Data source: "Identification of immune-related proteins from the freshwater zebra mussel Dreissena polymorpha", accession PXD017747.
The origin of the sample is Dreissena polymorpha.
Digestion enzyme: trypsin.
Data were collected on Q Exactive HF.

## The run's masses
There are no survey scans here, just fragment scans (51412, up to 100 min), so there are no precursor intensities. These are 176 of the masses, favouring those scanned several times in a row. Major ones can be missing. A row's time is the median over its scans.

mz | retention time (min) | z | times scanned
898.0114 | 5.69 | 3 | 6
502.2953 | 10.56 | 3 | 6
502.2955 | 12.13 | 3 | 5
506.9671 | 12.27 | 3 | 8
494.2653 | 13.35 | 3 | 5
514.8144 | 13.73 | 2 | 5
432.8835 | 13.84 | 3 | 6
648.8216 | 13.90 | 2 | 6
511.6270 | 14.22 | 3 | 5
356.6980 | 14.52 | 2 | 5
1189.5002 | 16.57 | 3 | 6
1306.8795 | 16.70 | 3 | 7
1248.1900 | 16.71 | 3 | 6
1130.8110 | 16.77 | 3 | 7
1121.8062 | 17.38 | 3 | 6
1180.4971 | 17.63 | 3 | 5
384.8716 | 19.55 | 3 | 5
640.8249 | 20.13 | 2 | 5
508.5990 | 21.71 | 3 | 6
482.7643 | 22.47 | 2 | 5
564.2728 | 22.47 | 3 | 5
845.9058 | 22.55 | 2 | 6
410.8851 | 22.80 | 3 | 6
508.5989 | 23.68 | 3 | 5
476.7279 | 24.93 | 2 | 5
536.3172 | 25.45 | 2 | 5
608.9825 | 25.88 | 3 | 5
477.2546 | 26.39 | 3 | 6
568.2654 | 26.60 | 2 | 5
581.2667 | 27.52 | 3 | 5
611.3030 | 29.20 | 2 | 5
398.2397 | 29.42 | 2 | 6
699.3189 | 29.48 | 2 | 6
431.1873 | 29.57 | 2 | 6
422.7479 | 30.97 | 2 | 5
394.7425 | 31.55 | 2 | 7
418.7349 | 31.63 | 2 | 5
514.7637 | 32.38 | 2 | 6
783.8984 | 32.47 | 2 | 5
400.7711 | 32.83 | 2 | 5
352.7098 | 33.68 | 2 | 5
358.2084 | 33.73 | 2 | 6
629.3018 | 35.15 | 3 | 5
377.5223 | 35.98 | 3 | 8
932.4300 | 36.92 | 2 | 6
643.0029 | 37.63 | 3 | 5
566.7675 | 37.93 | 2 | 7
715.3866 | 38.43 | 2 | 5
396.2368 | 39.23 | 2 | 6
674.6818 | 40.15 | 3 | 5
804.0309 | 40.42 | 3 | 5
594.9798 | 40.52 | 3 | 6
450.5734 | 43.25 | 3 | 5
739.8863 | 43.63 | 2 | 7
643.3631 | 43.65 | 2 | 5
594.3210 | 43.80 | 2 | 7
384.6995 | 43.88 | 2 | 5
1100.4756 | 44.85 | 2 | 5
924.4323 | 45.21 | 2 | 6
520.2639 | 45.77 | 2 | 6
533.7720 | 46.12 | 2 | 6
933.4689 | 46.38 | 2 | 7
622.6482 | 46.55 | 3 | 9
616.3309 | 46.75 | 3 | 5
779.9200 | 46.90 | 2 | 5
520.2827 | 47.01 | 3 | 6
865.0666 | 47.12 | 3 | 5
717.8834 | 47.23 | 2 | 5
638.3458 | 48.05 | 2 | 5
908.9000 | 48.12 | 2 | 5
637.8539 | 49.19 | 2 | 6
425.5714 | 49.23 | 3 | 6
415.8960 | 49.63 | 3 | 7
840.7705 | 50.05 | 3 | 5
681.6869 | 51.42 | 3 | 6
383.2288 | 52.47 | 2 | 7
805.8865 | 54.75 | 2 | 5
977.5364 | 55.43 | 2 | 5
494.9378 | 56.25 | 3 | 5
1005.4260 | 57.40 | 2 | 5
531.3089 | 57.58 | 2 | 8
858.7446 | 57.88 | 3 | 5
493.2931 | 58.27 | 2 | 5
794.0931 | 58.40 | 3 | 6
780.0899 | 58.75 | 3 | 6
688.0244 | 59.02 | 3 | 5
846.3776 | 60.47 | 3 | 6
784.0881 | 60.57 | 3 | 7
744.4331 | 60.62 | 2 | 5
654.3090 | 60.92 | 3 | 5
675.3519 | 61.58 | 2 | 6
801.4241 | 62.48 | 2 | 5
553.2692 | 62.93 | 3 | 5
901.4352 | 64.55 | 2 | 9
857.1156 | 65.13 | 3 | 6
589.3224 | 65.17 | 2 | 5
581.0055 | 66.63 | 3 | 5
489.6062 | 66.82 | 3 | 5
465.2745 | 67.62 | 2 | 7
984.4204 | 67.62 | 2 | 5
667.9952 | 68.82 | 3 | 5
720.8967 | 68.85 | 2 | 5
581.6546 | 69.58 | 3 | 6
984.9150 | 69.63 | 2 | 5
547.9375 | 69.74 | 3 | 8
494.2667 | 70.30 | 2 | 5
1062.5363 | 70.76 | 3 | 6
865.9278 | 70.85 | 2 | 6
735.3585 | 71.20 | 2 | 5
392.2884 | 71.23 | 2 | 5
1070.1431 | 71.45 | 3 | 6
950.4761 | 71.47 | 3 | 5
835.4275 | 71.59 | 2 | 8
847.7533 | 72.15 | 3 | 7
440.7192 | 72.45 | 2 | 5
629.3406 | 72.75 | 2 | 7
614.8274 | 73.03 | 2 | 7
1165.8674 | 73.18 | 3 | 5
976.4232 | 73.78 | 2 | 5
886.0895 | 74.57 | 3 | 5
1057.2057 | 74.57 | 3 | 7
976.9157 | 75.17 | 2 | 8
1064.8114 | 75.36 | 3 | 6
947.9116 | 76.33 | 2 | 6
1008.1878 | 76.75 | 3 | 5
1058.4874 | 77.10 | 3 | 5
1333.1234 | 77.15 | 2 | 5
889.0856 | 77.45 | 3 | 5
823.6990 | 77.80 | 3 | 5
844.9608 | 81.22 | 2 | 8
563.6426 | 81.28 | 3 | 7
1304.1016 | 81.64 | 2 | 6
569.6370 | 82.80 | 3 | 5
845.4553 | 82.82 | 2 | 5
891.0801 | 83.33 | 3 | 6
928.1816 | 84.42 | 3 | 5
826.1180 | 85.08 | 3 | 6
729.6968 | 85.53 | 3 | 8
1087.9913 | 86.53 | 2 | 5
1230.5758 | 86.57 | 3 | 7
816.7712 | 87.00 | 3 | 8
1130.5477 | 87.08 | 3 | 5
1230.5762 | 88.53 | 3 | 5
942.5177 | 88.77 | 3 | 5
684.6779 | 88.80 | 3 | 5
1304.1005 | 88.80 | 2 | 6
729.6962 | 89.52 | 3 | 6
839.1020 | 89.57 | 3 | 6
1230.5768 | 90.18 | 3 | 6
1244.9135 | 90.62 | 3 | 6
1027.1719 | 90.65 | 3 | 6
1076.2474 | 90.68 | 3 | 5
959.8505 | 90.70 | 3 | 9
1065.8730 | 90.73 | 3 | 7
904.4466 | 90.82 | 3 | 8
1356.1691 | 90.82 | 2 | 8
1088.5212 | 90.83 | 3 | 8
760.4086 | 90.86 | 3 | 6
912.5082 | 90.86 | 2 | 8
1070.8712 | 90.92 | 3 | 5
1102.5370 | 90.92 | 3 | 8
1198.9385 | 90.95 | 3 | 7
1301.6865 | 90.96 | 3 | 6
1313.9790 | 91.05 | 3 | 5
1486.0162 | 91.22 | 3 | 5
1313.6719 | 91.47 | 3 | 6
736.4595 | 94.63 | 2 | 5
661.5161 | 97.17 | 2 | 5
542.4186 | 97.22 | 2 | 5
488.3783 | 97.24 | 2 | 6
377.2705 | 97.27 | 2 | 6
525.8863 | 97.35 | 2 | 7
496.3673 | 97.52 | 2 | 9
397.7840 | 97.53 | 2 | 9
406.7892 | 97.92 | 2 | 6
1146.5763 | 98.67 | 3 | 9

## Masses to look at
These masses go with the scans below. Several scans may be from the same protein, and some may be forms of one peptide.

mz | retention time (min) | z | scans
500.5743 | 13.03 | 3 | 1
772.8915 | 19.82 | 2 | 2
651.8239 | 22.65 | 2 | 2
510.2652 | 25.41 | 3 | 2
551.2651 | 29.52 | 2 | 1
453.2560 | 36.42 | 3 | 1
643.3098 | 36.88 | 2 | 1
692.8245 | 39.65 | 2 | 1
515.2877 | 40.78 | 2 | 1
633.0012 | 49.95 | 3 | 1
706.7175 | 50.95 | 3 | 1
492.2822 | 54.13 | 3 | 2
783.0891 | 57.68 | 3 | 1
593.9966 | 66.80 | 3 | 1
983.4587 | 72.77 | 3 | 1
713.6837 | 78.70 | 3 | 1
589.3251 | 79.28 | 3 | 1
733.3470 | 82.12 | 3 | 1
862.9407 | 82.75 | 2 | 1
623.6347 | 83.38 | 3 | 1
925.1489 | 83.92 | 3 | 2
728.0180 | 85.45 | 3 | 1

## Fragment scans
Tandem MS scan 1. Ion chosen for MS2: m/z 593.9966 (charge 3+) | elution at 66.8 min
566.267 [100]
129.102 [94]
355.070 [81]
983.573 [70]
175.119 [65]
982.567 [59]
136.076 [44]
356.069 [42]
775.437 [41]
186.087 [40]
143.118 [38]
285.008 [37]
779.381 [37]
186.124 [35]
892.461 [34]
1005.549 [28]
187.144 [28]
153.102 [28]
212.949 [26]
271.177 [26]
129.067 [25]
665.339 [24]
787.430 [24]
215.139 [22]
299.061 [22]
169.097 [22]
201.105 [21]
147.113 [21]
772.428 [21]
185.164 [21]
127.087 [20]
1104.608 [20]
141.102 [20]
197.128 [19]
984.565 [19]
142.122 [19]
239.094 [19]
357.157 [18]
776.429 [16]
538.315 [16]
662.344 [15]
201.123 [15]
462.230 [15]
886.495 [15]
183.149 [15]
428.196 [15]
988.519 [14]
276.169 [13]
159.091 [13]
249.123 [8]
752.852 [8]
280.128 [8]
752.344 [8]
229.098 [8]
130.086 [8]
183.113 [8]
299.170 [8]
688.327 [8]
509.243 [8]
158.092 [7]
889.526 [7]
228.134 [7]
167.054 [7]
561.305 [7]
Candidate peptides:
#1 ITFEK(+57.02)VILNVGNGYR - 65%
#2 ITFE(+57.02)KVILNVGNGYR - 10%
These differ only in where the modification sits.
Source protein: C1q domain-containing protein (DPMN_013942, A0A9D4S304), if the peptide is right
Interpreted peaks under the best match: 175.119 = y1, 509.243 = y4, 566.267 = y5, 665.339 = y6, 779.381 = y7, 892.461 = y8, 1005.549 = y9, 1104.608 = y10, 215.139 = b2, 775.437 = b6, 158.092 = y1-NH3, 988.519 = y9-NH3, 197.128 = b2-H2O, 984.565 = b8-NH3, 187.144 = a2, 561.305 = int. FEK(+57.02)V, 136.076 = Imm-Y

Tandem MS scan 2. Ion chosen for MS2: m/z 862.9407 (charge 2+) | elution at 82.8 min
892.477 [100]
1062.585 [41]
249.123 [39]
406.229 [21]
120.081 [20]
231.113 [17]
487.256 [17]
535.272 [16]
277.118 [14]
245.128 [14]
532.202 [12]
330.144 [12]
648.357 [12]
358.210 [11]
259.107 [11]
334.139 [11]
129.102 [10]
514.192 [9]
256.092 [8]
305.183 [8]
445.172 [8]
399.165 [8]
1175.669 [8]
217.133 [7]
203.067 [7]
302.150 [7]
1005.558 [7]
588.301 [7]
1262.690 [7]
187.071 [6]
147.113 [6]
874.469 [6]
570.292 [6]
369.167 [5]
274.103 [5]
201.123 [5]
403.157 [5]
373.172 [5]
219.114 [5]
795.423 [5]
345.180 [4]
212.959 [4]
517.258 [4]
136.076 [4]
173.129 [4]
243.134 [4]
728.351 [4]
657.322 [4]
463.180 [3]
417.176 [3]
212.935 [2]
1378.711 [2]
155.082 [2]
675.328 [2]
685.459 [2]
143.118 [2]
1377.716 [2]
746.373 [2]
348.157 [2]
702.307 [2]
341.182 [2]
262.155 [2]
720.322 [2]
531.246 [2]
Candidate peptides:
#1 EFADSIGIPFLETSAK - 99%
Source protein: Uncharacterized protein (DPMN_097179, A0A9D4LA33)
Interpreted peaks: 147.113 = y1, 305.183 = y3, 406.229 = y4, 535.272 = y5, 648.357 = y6, 795.423 = y7, 892.477 = y8, 1005.558 = y9, 1062.585 = y10, 1175.669 = y11, 1262.690 = y12, 1377.716 = y13, 277.118 = b2, 348.157 = b3, 463.180 = b4, 720.322 = b7, 129.102 = y1-H2O, 201.123 = y2-NH3, 517.258 = y5-H2O, 874.469 = y8-H2O, 259.107 = b2-H2O, 330.144 = b3-H2O, 445.172 = b4-H2O, 532.202 = b5-H2O, 702.307 = b7-H2O, 249.123 = a2, 187.071 = int. AD, 203.067 = int. DS, 217.133 = int. PF-CO, 219.114 = int. FA, 243.134 = int. LE, 245.128 = int. PF, 256.092 = int. ADS-H2O, 274.103 = int. ADS, 334.139 = int. FAD, 358.210 = int. IPF, 373.172 = int. DSIG, 487.256 = int. PFLE, 588.301 = int. PFLET, 120.081 = Imm-F, 1378.711 = y13 M+1

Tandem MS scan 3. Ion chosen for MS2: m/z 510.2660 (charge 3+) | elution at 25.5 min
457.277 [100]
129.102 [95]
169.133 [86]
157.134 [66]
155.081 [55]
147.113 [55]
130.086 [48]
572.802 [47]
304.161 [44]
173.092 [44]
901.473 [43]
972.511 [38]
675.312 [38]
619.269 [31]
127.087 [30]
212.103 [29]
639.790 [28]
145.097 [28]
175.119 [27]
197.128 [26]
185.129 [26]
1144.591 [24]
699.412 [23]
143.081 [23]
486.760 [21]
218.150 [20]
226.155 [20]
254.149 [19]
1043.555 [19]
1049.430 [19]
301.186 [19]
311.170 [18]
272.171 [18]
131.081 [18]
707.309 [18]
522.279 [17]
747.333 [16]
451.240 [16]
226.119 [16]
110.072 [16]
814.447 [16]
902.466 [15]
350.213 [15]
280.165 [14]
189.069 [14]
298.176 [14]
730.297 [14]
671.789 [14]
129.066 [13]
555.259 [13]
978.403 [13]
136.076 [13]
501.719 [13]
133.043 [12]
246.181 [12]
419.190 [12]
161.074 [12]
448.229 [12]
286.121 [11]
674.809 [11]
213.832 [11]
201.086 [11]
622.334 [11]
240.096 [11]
Candidate peptides:
#1 MGPVTAASDNKPNVK - 99%
Source protein: Uncharacterized protein (DPMN_097179, A0A9D4LA33)
Interpreted peaks: 147.113 = y1, 246.181 = y2, 457.277 = y4, 699.412 = y6, 350.213 = y6(2+), 814.447 = y7, 901.473 = y8, 451.240 = y8(2+), 972.511 = y9, 486.760 = y9(2+), 1043.555 = y10, 522.279 = y10(2+), 1144.591 = y11, 572.802 = y11(2+), 622.334 = y12(2+), 189.069 = b2, 286.121 = b3, 129.102 = y1-H2O, 130.086 = y1-NH3, 161.074 = a2, 254.149 = int. GPV, 280.165 = int. PVT-H2O, 298.176 = int. PVT, 311.170 = int. PNV

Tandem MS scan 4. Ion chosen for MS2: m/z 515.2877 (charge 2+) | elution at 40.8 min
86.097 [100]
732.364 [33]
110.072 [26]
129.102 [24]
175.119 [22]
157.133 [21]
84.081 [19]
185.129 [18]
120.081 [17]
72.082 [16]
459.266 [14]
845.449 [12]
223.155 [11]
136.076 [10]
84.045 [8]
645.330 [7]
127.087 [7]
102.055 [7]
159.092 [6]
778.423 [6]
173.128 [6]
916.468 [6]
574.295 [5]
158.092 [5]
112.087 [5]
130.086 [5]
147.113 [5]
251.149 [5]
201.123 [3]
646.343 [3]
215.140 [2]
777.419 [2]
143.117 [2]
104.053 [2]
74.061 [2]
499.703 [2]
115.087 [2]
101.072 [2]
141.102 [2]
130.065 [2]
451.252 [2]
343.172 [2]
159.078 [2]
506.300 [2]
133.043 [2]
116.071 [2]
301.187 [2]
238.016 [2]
Candidate peptides:
#1 LAISADVNAR - 99%
Source protein: DZIP3-like HEPN domain-containing protein (DPMN_006807, A0A9D4MUQ3)
Interpreted peaks: 175.119 = y1, 459.266 = y4, 574.295 = y5, 645.330 = y6, 732.364 = y7, 845.449 = y8, 185.129 = b2, 158.092 = y1-NH3, 343.172 = y3-NH3, 157.133 = a2, 159.078 = int. SA, 173.128 = int. IS-CO, 201.123 = int. IS, 72.082 = Imm-V, 86.097 = Imm-L/I, 112.087 = Imm-R-NH3

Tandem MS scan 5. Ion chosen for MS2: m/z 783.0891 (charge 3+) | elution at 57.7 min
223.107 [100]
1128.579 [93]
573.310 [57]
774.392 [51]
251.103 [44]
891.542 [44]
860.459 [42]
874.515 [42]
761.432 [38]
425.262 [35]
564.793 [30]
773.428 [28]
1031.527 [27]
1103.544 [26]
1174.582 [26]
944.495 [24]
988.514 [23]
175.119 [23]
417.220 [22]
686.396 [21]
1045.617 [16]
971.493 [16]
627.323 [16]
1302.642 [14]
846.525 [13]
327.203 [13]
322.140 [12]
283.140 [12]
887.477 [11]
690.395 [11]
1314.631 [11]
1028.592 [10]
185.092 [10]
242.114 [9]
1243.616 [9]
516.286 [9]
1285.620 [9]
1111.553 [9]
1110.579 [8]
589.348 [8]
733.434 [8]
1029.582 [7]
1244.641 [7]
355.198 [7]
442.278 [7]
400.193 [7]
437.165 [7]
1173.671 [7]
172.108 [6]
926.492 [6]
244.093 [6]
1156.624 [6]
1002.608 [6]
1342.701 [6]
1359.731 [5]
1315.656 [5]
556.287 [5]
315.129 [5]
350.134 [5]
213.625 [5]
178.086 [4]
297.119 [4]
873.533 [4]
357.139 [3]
Candidate peptides: no reliable match

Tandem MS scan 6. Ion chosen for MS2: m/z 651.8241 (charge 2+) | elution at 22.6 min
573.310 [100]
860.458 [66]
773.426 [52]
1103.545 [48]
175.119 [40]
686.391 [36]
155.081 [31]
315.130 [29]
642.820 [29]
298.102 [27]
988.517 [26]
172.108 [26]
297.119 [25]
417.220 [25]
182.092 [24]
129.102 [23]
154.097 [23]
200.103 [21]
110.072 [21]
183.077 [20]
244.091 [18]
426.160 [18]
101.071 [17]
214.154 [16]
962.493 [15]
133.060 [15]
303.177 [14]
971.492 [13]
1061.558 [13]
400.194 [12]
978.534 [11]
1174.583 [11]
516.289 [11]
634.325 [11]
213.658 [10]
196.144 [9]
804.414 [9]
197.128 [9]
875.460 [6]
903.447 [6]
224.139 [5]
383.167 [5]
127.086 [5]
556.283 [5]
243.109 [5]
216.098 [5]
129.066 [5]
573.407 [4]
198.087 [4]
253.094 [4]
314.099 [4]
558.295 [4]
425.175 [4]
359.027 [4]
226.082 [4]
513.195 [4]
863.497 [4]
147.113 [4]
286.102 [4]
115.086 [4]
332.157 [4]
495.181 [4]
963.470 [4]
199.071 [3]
Candidate peptides:
#1 QADQSSIGVNQR - 99%
Source protein: C1q domain-containing protein (DPMN_013942, A0A9D4S304)
Interpreted peaks: 175.119 = y1, 303.177 = y2, 417.220 = y3, 516.289 = y4, 573.310 = y5, 686.391 = y6, 773.426 = y7, 860.458 = y8, 988.517 = y9, 1103.545 = y10, 1174.583 = y11, 200.103 = b2, 315.130 = b3, 400.194 = y3-NH3, 556.283 = y5-NH3, 971.492 = y9-NH3, 182.092 = b2-H2O, 183.077 = b2-NH3, 297.119 = b3-H2O, 298.102 = b3-NH3, 425.175 = b4-H2O, 426.160 = b4-NH3, 513.195 = b5-NH3, 101.071 = a1, 172.108 = a2, 642.820 = precursor-H2O(2+), 198.087 = int. QS-H2O, 216.098 = int. QS, 243.109 = int. NQ, 244.091 = int. DQ

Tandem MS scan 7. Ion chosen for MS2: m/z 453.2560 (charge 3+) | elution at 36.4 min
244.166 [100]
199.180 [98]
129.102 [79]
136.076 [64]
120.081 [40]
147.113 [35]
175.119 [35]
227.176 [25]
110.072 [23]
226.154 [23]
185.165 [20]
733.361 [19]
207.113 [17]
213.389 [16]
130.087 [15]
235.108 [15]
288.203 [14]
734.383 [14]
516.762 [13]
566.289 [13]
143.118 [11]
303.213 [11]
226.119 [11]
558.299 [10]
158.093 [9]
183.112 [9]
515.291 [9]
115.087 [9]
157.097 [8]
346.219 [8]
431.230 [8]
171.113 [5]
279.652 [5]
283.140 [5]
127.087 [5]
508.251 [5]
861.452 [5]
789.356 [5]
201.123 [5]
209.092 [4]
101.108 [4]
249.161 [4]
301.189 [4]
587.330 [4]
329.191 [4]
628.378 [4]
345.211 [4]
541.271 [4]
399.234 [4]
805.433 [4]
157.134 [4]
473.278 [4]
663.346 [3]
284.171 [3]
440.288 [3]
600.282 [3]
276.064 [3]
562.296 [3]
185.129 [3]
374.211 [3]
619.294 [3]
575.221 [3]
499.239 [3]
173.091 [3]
Candidate peptides:
#1 LLVGNKC(+57.02)DLTPK - 99%
Source protein: Uncharacterized protein (DPMN_097179, A0A9D4LA33)
Interpreted peaks: 147.113 = y1, 244.166 = y2, 345.211 = y3, 733.361 = y6, 861.452 = y7, 431.230 = y7(2+), 516.762 = y9(2+), 566.289 = y10(2+), 227.176 = b2, 129.102 = y1-H2O, 130.087 = y1-NH3, 226.154 = y2-H2O, 440.288 = y4-H2O, 508.251 = y9-NH3(2+), 199.180 = a2, 399.234 = int. VGNK, 101.108 = Imm-K

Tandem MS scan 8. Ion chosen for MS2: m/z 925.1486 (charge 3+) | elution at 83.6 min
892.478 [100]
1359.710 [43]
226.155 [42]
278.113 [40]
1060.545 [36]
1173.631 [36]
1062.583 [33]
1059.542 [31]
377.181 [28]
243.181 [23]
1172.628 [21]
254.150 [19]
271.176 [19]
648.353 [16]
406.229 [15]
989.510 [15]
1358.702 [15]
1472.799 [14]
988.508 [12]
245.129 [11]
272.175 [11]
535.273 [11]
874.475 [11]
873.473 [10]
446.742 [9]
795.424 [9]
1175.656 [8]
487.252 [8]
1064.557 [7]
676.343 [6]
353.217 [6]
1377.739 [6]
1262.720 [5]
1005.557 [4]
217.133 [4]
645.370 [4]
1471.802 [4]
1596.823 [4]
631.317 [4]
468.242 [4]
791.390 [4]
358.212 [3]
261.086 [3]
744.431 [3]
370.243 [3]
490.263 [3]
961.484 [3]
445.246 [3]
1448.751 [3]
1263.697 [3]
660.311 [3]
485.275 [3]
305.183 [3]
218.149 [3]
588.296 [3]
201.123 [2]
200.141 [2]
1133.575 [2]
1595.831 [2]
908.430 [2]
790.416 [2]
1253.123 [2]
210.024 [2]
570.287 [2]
Compared with scan 2, this peptide measures about 1048.56 Da heavier. Recurring here: scan 2's y5, y6, y7, y8, y9, y10, y11 and y13.
Candidate peptides:
#1 K(+43.01)VVDYTTAKEFADSIGIPFLETSAK - 85%
#2 (+43.01)-KVVDYTTAKEFADSIGIPFLETSAK - 5%
These differ only in where the modification sits.
Source protein: Uncharacterized protein (DPMN_097179, A0A9D4LA33)
Interpreted peaks under the best match: 218.149 = y2, 305.183 = y3, 406.229 = y4, 535.273 = y5, 648.353 = y6, 795.424 = y7, 892.478 = y8, 446.742 = y8(2+), 1005.557 = y9, 1062.583 = y10, 1175.656 = y11, 1262.720 = y12, 1377.739 = y13, 1448.751 = y14, 1595.831 = y15, 271.176 = b2, 370.243 = b3, 485.275 = b4, 200.141 = y2-H2O, 201.123 = y2-NH3, 874.475 = y8-H2O, 1359.710 = y13-H2O, 254.150 = b2-NH3, 353.217 = b3-NH3, 468.242 = b4-NH3, 631.317 = b5-NH3, 791.390 = b14-NH3(2+), 243.181 = a2, 217.133 = int. PF-CO, 245.129 = int. PF, 358.212 = int. IPF, 487.252 = int. PFLE, 1596.823 = y15 M+1

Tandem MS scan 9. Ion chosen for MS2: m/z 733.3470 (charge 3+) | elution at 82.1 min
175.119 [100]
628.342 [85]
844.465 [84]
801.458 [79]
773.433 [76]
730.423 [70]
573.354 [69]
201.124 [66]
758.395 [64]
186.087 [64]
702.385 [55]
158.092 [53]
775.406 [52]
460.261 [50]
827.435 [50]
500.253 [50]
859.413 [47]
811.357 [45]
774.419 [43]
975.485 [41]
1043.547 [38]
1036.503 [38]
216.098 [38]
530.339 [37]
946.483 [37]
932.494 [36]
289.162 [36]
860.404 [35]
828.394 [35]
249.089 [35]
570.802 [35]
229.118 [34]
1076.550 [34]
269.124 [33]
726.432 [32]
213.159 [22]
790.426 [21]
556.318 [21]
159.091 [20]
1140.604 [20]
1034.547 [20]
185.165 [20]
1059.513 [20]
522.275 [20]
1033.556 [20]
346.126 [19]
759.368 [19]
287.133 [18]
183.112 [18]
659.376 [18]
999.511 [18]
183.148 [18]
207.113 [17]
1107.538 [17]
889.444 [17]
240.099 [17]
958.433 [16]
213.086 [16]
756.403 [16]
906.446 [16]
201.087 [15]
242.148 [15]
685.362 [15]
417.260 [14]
Candidate peptides:
#1 NATNVEQAFM(+15.99)TMAAEIK(+43.01)NR - 90%
Source protein: Uncharacterized protein (DPMN_097179, A0A9D4LA33)
Interpreted peaks: 175.119 = y1, 289.162 = y2, 460.261 = y3, 573.354 = y4, 702.385 = y5, 773.433 = y6, 844.465 = y7, 975.485 = y8, 1076.550 = y9, 186.087 = b2, 287.133 = b3, 500.253 = b5, 828.394 = b8, 556.318 = y4-NH3, 685.362 = y5-NH3, 756.403 = y6-NH3, 827.435 = y7-NH3, 1059.513 = y9-NH3, 269.124 = b3-H2O, 811.357 = b8-NH3, 958.433 = b9-NH3, 158.092 = a2, 201.087 = int. AE, 201.124 = int. VE-CO, 216.098 = int. TN, 229.118 = int. VE, 249.089 = int. M(+15.99)T

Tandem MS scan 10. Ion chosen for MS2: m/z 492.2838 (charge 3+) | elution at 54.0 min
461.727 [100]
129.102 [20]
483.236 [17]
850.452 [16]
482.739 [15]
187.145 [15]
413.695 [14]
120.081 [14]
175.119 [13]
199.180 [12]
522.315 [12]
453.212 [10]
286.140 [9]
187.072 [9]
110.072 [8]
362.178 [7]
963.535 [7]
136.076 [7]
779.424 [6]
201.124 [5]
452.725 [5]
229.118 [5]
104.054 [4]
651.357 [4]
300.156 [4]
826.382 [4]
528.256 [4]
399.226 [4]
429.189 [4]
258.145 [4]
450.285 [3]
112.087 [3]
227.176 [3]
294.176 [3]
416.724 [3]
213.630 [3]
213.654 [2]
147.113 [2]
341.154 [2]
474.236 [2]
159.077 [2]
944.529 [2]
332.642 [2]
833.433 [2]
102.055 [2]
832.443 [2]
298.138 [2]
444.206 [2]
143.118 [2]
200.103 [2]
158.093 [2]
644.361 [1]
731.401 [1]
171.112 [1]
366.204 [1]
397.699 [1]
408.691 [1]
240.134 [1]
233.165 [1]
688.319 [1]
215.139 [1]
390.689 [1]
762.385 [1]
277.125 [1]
Candidate peptides:
#1 ILDAVIAQEPIHR - 99%
Source protein: Uncharacterized protein (DPMN_062785, A0A9D4HKH0)
Interpreted peaks: 175.119 = y1, 522.315 = y4, 651.357 = y5, 779.424 = y6, 850.452 = y7, 963.535 = y8, 227.176 = b2, 158.093 = y1-NH3, 762.385 = y6-NH3, 832.443 = y7-H2O, 833.433 = y7-NH3, 416.724 = y7-H2O(2+), 199.180 = a2, 286.140 = int. DAV, 300.156 = int. LDA, 399.226 = int. LDAV, 102.055 = Imm-E, 110.072 = Imm-H, 112.087 = Imm-R-NH3

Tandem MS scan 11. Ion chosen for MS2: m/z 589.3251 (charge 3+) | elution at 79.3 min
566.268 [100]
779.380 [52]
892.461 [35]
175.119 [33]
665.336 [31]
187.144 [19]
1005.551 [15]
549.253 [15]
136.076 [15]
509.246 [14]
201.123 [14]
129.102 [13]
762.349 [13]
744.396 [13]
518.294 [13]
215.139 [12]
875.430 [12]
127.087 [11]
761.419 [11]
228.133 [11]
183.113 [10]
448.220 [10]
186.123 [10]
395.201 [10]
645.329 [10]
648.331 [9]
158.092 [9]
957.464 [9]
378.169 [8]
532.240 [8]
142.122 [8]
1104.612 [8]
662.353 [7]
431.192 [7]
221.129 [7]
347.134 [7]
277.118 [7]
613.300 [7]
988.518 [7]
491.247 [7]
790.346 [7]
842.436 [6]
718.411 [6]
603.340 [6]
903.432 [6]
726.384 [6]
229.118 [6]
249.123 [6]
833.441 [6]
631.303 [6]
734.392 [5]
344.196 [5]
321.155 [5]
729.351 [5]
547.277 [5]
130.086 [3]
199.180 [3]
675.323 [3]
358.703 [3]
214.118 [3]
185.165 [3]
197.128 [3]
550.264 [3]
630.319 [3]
Candidate peptides: none found

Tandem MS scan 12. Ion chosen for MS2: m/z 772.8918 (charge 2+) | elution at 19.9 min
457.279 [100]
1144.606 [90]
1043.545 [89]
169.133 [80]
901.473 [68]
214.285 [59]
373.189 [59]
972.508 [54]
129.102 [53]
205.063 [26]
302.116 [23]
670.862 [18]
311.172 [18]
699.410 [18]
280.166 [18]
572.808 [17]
Relative to scan 3, this peptide measures about 15.99 Da heavier. Shared peaks include scan 3's y4, y6, y8, y9, y10, y11 and y11(2+). Moved by the same mass: that scan's b2 to 205.063, b3 to 302.116.
Candidate peptides:
#1 M(+15.99)GPVTAASDNKPNVK - 99%
Source protein: Uncharacterized protein (DPMN_097179, A0A9D4LA33)
Interpreted peaks: 457.279 = y4, 699.410 = y6, 901.473 = y8, 972.508 = y9, 1043.545 = y10, 1144.606 = y11, 572.808 = y11(2+), 670.862 = y13(2+), 205.063 = b2, 302.116 = b3, 129.102 = y1-H2O, 311.172 = int. PNV

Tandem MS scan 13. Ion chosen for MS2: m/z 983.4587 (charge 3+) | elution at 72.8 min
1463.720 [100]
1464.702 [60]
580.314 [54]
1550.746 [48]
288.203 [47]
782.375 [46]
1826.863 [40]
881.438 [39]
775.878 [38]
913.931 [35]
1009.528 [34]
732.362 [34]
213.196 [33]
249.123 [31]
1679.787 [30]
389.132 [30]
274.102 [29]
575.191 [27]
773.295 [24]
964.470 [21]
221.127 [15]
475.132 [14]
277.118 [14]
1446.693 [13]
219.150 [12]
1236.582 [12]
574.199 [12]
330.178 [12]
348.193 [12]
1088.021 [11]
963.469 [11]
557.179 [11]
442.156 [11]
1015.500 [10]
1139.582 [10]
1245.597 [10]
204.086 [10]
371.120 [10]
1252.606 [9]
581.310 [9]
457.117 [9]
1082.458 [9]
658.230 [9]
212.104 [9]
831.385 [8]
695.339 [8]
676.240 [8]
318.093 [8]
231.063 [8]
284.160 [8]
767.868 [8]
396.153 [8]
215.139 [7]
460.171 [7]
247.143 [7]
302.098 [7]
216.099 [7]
Candidate peptides:
#1 TGDDADTVTFVFESPNNEKVSDYEIR - 90%
Source protein: DNA sliding clamp PCNA (DPMN_027015, A0A9D4LUG0)
Interpreted peaks: 288.203 = y2, 580.314 = y4, 695.339 = y5, 782.375 = y6, 881.438 = y7, 1009.528 = y8, 1252.606 = y10, 1463.720 = y12, 732.362 = y12(2+), 1550.746 = y13, 775.878 = y13(2+), 1679.787 = y14, 1826.863 = y15, 913.931 = y15(2+), 963.469 = y16(2+), 274.102 = b3, 389.132 = b4, 460.171 = b5, 575.191 = b6, 676.240 = b7, 1446.693 = y12-NH3, 831.385 = y14-H2O(2+), 1236.582 = y21-NH3(2+), 371.120 = b4-H2O, 442.156 = b5-H2O, 557.179 = b6-H2O, 658.230 = b7-H2O, 212.104 = int. PN, 219.150 = int. FV-CO, 221.127 = int. TF-CO, 231.063 = int. DD, 247.143 = int. FV, 249.123 = int. TF, 277.118 = int. FE, 302.098 = int. DDA, 348.193 = int. VTF

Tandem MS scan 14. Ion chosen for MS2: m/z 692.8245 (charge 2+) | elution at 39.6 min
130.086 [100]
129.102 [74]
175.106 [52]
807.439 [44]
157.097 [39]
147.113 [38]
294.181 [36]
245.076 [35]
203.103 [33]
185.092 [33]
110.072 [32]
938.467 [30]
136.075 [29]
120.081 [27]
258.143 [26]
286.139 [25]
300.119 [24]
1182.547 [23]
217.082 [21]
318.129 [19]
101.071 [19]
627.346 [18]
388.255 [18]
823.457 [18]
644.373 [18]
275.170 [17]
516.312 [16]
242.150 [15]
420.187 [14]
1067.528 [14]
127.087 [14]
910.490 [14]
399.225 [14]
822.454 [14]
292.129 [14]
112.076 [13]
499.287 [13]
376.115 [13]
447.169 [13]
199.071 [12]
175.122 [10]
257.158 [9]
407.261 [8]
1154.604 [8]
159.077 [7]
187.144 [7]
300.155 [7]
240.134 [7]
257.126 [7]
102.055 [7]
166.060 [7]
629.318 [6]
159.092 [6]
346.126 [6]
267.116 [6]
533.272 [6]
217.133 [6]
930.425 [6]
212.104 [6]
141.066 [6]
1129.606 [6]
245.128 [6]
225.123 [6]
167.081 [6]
Candidate peptides:
#1 TTDEMYQQLQK - 99%
Source protein: C1q domain-containing protein (DPMN_013942, A0A9D4S304)
Interpreted peaks: 147.113 = y1, 275.170 = y2, 388.255 = y3, 516.312 = y4, 644.373 = y5, 807.439 = y6, 938.467 = y7, 1067.528 = y8, 1182.547 = y9, 203.103 = b2, 318.129 = b3, 447.169 = b4, 129.102 = y1-H2O, 130.086 = y1-NH3, 257.158 = y2-H2O, 258.143 = y2-NH3, 499.287 = y4-NH3, 627.346 = y5-NH3, 185.092 = b2-H2O, 300.119 = b3-H2O, 175.106 = a2, 199.071 = int. TD-H2O, 217.082 = int. TD, 242.150 = int. QL, 245.076 = int. DE, 257.126 = int. QQ, 292.129 = int. YQ, 346.126 = int. TDE, 376.115 = int. DEM, 420.187 = int. YQQ, 533.272 = int. YQQL, 101.071 = Imm-Q, 102.055 = Imm-E, 136.075 = Imm-Y

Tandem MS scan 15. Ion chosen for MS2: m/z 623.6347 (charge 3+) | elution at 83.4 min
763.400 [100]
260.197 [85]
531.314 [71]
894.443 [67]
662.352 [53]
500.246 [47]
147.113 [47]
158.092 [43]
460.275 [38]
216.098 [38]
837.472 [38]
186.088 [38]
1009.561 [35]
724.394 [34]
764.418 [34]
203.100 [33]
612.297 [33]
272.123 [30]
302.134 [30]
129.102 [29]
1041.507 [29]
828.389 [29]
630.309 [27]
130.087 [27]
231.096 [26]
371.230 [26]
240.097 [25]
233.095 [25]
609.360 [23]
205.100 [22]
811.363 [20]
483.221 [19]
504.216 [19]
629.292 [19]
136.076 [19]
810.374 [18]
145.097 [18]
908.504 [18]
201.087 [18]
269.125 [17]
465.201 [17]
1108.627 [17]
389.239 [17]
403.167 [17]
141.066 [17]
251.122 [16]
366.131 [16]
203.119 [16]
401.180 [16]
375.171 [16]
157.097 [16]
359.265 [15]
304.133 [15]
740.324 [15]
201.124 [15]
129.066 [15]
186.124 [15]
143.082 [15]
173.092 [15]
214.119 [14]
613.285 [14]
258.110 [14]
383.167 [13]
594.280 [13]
Against scan 9, the neutral mass is about 329.14 Da lighter. The peaks in common include that scan's b2, b5 and b8.
Candidate peptides:
#1 NATNVEQAFMTMAAEIK - 99%
Source protein: Uncharacterized protein (DPMN_097179, A0A9D4LA33)
Interpreted peaks: 147.113 = y1, 260.197 = y2, 389.239 = y3, 460.275 = y4, 531.314 = y5, 662.352 = y6, 763.400 = y7, 894.443 = y8, 1041.507 = y9, 186.088 = b2, 401.180 = b4, 500.246 = b5, 629.292 = b6, 828.389 = b8, 129.102 = y1-H2O, 130.087 = y1-NH3, 371.230 = y3-H2O, 612.297 = y11-NH3(2+), 269.125 = b3-H2O, 383.167 = b4-H2O, 483.221 = b5-NH3, 740.324 = b7-NH3, 810.374 = b8-H2O, 811.363 = b8-NH3, 158.092 = a2, 143.082 = int. AA, 145.097 = int. AT-CO, 173.092 = int. AT, 186.124 = int. NV-CO, 201.087 = int. AE, 205.100 = int. MT-CO, 214.119 = int. NV, 216.098 = int. TN, 233.095 = int. MT, 240.097 = int. EQ-H2O, 258.110 = int. EQ, 272.123 = int. AAE, 304.133 = int. TMA, 375.171 = int. TMAA, 403.167 = int. MAAE
Apparently also in the isolation window: TEALNTMVTALDSYVIK, charge 3, m/z 623.66; its peaks: 231.096 = b2, 302.134 = b3, 359.265 = y3, 609.360 = y5, 630.309 = b6, 837.472 = y7, 908.504 = y8, 1009.561 = y9, 1108.627 = y10

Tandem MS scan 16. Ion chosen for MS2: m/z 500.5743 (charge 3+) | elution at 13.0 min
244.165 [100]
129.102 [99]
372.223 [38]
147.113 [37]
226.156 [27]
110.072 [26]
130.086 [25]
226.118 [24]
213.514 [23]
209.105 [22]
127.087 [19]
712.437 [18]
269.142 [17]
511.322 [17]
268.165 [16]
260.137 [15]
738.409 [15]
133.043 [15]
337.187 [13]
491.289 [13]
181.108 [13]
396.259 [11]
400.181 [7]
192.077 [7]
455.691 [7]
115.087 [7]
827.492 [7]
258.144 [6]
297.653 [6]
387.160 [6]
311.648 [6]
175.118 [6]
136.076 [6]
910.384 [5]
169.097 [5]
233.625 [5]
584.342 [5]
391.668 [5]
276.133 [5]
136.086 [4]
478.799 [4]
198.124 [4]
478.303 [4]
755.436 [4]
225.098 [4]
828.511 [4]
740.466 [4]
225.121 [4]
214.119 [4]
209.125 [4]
Candidate peptides: not identified

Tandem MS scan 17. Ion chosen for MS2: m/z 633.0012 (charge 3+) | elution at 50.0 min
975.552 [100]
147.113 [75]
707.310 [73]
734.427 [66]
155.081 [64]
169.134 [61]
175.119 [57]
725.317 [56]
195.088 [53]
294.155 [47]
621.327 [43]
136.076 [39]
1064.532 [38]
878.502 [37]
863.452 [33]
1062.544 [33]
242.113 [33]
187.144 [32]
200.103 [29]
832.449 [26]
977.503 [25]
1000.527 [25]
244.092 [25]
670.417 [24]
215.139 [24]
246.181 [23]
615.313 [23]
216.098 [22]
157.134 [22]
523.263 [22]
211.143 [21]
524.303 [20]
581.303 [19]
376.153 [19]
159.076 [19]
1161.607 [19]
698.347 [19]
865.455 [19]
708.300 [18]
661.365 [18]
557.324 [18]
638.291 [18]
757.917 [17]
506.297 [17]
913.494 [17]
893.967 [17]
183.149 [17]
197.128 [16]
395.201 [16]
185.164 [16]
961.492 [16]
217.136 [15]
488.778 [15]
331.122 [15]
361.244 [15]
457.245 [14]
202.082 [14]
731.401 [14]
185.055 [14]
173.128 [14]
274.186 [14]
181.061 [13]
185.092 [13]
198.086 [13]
Candidate peptides:
#1 GHVTQDSPVPGSPLYTIK with an M+1 precursor - 99%
Source protein: Uncharacterized protein (DPMN_062785, A0A9D4HKH0)
Interpreted peaks: 147.113 = y1, 361.244 = y3, 524.303 = y4, 878.502 = y8, 975.552 = y9, 195.088 = b2, 294.155 = b3, 395.201 = b4, 523.263 = b5, 638.291 = b6, 725.317 = b7, 506.297 = y4-H2O, 707.310 = b7-H2O, 708.300 = b7-NH3, 242.113 = int. PGS, 331.122 = int. QDS, 615.313 = int. PGSPLY, 136.076 = Imm-Y

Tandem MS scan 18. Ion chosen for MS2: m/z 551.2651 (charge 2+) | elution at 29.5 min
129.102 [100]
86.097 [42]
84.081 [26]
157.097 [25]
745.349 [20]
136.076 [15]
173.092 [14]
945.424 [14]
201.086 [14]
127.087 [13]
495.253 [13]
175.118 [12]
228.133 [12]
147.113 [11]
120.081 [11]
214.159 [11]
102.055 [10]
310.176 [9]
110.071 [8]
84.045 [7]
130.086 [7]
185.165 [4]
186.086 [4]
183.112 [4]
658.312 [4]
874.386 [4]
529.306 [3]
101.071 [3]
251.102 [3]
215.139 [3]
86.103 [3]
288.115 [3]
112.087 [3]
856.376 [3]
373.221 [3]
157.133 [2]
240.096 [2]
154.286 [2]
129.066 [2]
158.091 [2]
Candidate peptides:
#1 GVAESYGQYK - 99%
Source protein: V-type proton ATPase subunit (DPMN_193103, A0A9D4B7X2)
Interpreted peaks: 147.113 = y1, 310.176 = y2, 495.253 = y4, 658.312 = y5, 745.349 = y6, 874.386 = y7, 945.424 = y8, 157.097 = b2, 228.133 = b3, 130.086 = y1-NH3, 856.376 = y7-H2O, 129.102 = a2, 158.091 = int. GQ-CO, 173.092 = int. AE-CO, 186.086 = int. GQ, 201.086 = int. AE, 251.102 = int. SY, 288.115 = int. AES, 84.045 = Imm-E-H2O, 84.081 = Imm-K-NH3, 101.071 = Imm-Q, 102.055 = Imm-E, 136.076 = Imm-Y

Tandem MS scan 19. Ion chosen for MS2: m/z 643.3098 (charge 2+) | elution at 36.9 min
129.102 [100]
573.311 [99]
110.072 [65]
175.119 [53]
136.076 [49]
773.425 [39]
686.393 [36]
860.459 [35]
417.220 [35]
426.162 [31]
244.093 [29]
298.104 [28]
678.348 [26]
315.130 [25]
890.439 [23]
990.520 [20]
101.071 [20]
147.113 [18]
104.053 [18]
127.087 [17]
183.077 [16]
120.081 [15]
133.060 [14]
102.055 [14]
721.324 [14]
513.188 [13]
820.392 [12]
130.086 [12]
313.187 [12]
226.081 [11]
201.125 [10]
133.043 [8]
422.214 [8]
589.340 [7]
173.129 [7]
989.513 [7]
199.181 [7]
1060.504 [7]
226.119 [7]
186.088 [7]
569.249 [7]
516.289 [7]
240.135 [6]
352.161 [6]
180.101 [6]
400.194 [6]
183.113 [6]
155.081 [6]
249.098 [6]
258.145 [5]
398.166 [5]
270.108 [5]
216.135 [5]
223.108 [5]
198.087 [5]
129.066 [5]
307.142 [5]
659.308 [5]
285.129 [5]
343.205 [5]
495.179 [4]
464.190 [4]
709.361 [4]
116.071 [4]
Relative to scan 6, the neutral mass is about 17.03 Da lighter. The peaks in common include scan 6's y1, y3, y4, y5, y6, y7 and y8. Moved by the same mass: scan 6's b2 to 183.077, b3 to 298.104.
Candidate peptides:
#1 (-17.03)-QADQSSIGVNQR - 99%
Source protein: C1q domain-containing protein (DPMN_013942, A0A9D4S304)
Interpreted peaks: 175.119 = y1, 417.220 = y3, 516.289 = y4, 573.311 = y5, 686.393 = y6, 773.425 = y7, 860.459 = y8, 183.077 = b2, 298.104 = b3, 426.162 = b4, 513.188 = b5, 400.194 = y3-NH3, 495.179 = b5-H2O, 155.081 = a2, 270.108 = a3, 398.166 = a4, 240.135 = int. SIG-H2O, 258.145 = int. SIG, 315.130 = int. ADQ, 101.071 = Imm-Q

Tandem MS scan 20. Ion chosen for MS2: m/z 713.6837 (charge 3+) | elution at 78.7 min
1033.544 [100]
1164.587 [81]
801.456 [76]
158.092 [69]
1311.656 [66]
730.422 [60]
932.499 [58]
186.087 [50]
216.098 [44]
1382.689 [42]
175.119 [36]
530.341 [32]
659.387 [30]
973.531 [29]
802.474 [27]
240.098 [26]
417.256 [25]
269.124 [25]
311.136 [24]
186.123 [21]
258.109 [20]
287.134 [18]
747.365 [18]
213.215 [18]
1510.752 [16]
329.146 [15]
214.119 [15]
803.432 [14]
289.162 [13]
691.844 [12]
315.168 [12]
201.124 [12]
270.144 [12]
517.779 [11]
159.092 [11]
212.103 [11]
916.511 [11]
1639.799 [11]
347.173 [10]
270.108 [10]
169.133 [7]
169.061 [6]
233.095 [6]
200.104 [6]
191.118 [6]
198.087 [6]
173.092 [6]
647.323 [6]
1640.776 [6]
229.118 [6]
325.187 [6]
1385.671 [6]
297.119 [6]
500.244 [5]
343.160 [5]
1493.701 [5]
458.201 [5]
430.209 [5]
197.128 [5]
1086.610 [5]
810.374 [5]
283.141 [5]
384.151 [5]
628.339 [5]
Relative to scan 15, the neutral mass is about 270.15 Da heavier. Shared peaks include scan 15's b2 and b5. Shifted by that mass: scan 15's y1 to 417.256 (y3 here), y2 to 530.341 (y4 here), y3 to 659.387 (y5 here), y4 to 730.422 (y6 here), y5 to 801.456 (y7 here).
Candidate peptides:
#1 NATNVEQAFMTMAAEIKNR - 99%
Source protein: Uncharacterized protein (DPMN_097179, A0A9D4LA33)
Interpreted peaks: 175.119 = y1, 289.162 = y2, 417.256 = y3, 530.341 = y4, 659.387 = y5, 730.422 = y6, 801.456 = y7, 932.499 = y8, 1033.544 = y9, 1164.587 = y10, 1311.656 = y11, 1382.689 = y12, 691.844 = y12(2+), 1510.752 = y13, 1639.799 = y14, 186.087 = b2, 287.134 = b3, 500.244 = b5, 647.323 = y11-H2O(2+), 747.365 = y13-NH3(2+), 169.061 = b2-NH3, 269.124 = b3-H2O, 270.108 = b3-NH3, 384.151 = b4-NH3, 810.374 = b8-H2O, 158.092 = a2, 173.092 = int. AT, 186.123 = int. NV-CO, 198.087 = int. TN-H2O, 200.104 = int. QA, 201.124 = int. VE-CO, 214.119 = int. NV, 216.098 = int. TN, 229.118 = int. VE, 233.095 = int. MT, 240.098 = int. EQ-H2O, 258.109 = int. EQ, 311.136 = int. EQA-H2O, 315.168 = int. TNV, 329.146 = int. EQA, 343.160 = int. NVE, 347.173 = int. QAF

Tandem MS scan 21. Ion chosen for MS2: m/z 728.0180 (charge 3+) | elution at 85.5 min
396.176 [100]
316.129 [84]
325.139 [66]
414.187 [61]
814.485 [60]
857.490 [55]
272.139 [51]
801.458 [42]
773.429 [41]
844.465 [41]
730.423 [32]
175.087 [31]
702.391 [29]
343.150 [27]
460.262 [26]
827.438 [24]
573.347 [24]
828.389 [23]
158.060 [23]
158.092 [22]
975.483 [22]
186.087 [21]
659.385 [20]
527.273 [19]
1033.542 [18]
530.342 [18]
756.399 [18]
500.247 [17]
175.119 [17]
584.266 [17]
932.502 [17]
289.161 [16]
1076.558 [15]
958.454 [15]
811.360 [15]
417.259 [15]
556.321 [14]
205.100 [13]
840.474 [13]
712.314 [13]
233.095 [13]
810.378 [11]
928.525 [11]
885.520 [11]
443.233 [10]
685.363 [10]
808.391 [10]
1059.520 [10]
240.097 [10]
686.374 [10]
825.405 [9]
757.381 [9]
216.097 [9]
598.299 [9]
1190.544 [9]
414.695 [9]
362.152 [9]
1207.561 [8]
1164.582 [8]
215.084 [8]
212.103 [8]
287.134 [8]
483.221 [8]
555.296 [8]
Candidate peptides: none found

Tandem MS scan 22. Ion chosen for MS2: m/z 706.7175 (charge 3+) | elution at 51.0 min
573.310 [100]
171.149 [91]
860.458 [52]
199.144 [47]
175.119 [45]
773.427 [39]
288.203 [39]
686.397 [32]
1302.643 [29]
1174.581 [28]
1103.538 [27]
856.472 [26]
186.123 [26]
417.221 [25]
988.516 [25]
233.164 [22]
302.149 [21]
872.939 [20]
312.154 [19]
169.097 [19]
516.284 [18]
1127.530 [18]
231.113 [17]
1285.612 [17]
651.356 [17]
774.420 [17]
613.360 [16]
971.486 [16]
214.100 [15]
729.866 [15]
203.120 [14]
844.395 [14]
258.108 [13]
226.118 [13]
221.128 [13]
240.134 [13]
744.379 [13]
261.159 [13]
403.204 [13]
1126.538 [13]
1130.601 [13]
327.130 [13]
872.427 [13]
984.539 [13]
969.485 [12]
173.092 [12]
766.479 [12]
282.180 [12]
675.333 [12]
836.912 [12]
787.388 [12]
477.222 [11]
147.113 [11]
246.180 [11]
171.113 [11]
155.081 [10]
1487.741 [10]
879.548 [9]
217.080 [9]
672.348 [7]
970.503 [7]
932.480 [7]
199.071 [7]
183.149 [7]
Compared with scan 6, this peptide measures about 815.50 Da heavier. The peaks in common include scan 6's y4, y5, y6, y7, y8, y9, y10 and y11.
Candidate peptides:
#1 VVFTALK(+57.02)QADQSSIGVNQR - 90%
Source protein: C1q domain-containing protein (DPMN_013942, A0A9D4S304)
Interpreted peaks: 175.119 = y1, 417.221 = y3, 516.284 = y4, 573.310 = y5, 686.397 = y6, 773.427 = y7, 860.458 = y8, 988.516 = y9, 1103.538 = y10, 1174.581 = y11, 1302.643 = y12, 744.379 = y13(2+), 199.144 = b2, 970.503 = y9-H2O, 971.486 = y9-NH3, 1285.612 = y12-NH3, 171.149 = a2, 155.081 = int. TA-H2O, 171.113 = int. IG, 173.092 = int. TA

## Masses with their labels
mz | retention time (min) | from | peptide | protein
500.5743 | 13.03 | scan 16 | unassigned | -
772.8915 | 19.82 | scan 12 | M(+15.99)GPVTAASDNKPNVK | Uncharacterized protein (A0A9D4LA33)
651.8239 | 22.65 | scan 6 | QADQSSIGVNQR | C1q domain-containing protein (A0A9D4S304)
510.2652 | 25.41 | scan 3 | MGPVTAASDNKPNVK | Uncharacterized protein (A0A9D4LA33)
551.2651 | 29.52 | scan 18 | GVAESYGQYK | V-type proton ATPase subunit (A0A9D4B7X2)
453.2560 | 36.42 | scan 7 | LLVGNKC(+57.02)DLTPK | Uncharacterized protein (A0A9D4LA33)
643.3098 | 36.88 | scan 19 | (-17.03)-QADQSSIGVNQR | C1q domain-containing protein (A0A9D4S304)
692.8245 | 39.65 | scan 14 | TTDEMYQQLQK | C1q domain-containing protein (A0A9D4S304)
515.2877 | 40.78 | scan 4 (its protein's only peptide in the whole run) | LAISADVNAR | DZIP3-like HEPN domain-containing protein (A0A9D4MUQ3) (rests on one peptide)
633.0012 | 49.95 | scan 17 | GHVTQDSPVPGSPLYTIK with an M+1 precursor | Uncharacterized protein (A0A9D4HKH0)
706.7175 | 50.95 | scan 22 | VVFTALK(+57.02)QADQSSIGVNQR | C1q domain-containing protein (A0A9D4S304)
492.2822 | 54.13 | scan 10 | ILDAVIAQEPIHR | Uncharacterized protein (A0A9D4HKH0)
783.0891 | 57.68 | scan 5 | unassigned | -
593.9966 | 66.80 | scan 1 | ITFEK(+57.02)VILNVGNGYR (uncertain) | C1q domain-containing protein (A0A9D4S304), if the peptide is right
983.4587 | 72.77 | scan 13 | TGDDADTVTFVFESPNNEKVSDYEIR | DNA sliding clamp PCNA (A0A9D4LUG0)
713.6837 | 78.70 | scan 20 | NATNVEQAFMTMAAEIKNR | Uncharacterized protein (A0A9D4LA33)
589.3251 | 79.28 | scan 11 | unassigned | -
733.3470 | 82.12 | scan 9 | NATNVEQAFM(+15.99)TMAAEIK(+43.01)NR | Uncharacterized protein (A0A9D4LA33)
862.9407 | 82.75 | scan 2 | EFADSIGIPFLETSAK | Uncharacterized protein (A0A9D4LA33)
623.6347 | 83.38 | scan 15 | NATNVEQAFMTMAAEIK | Uncharacterized protein (A0A9D4LA33)
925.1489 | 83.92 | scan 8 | K(+43.01)VVDYTTAKEFADSIGIPFLETSAK (site uncertain) | Uncharacterized protein (A0A9D4LA33)
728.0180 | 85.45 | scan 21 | unassigned | -

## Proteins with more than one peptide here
- Scans 2, 3, 7, 8, 9, 12, 15 and 20: 6 peptides of Uncharacterized protein (DPMN_097179, A0A9D4LA33). These scans cover residues 112-182 of its 197 residues.
- Scans 6, 14, 19 and 22: 3 peptides of C1q domain-containing protein (DPMN_013942, A0A9D4S304). These scans cover residues 44-54 and 99-117 of its 221 residues. Scan 1 may belong here too.
- Scans 10 and 17: 2 peptides of Uncharacterized protein (DPMN_062785, A0A9D4HKH0). These scans cover residues 139-151 and 203-220 of its 320 residues.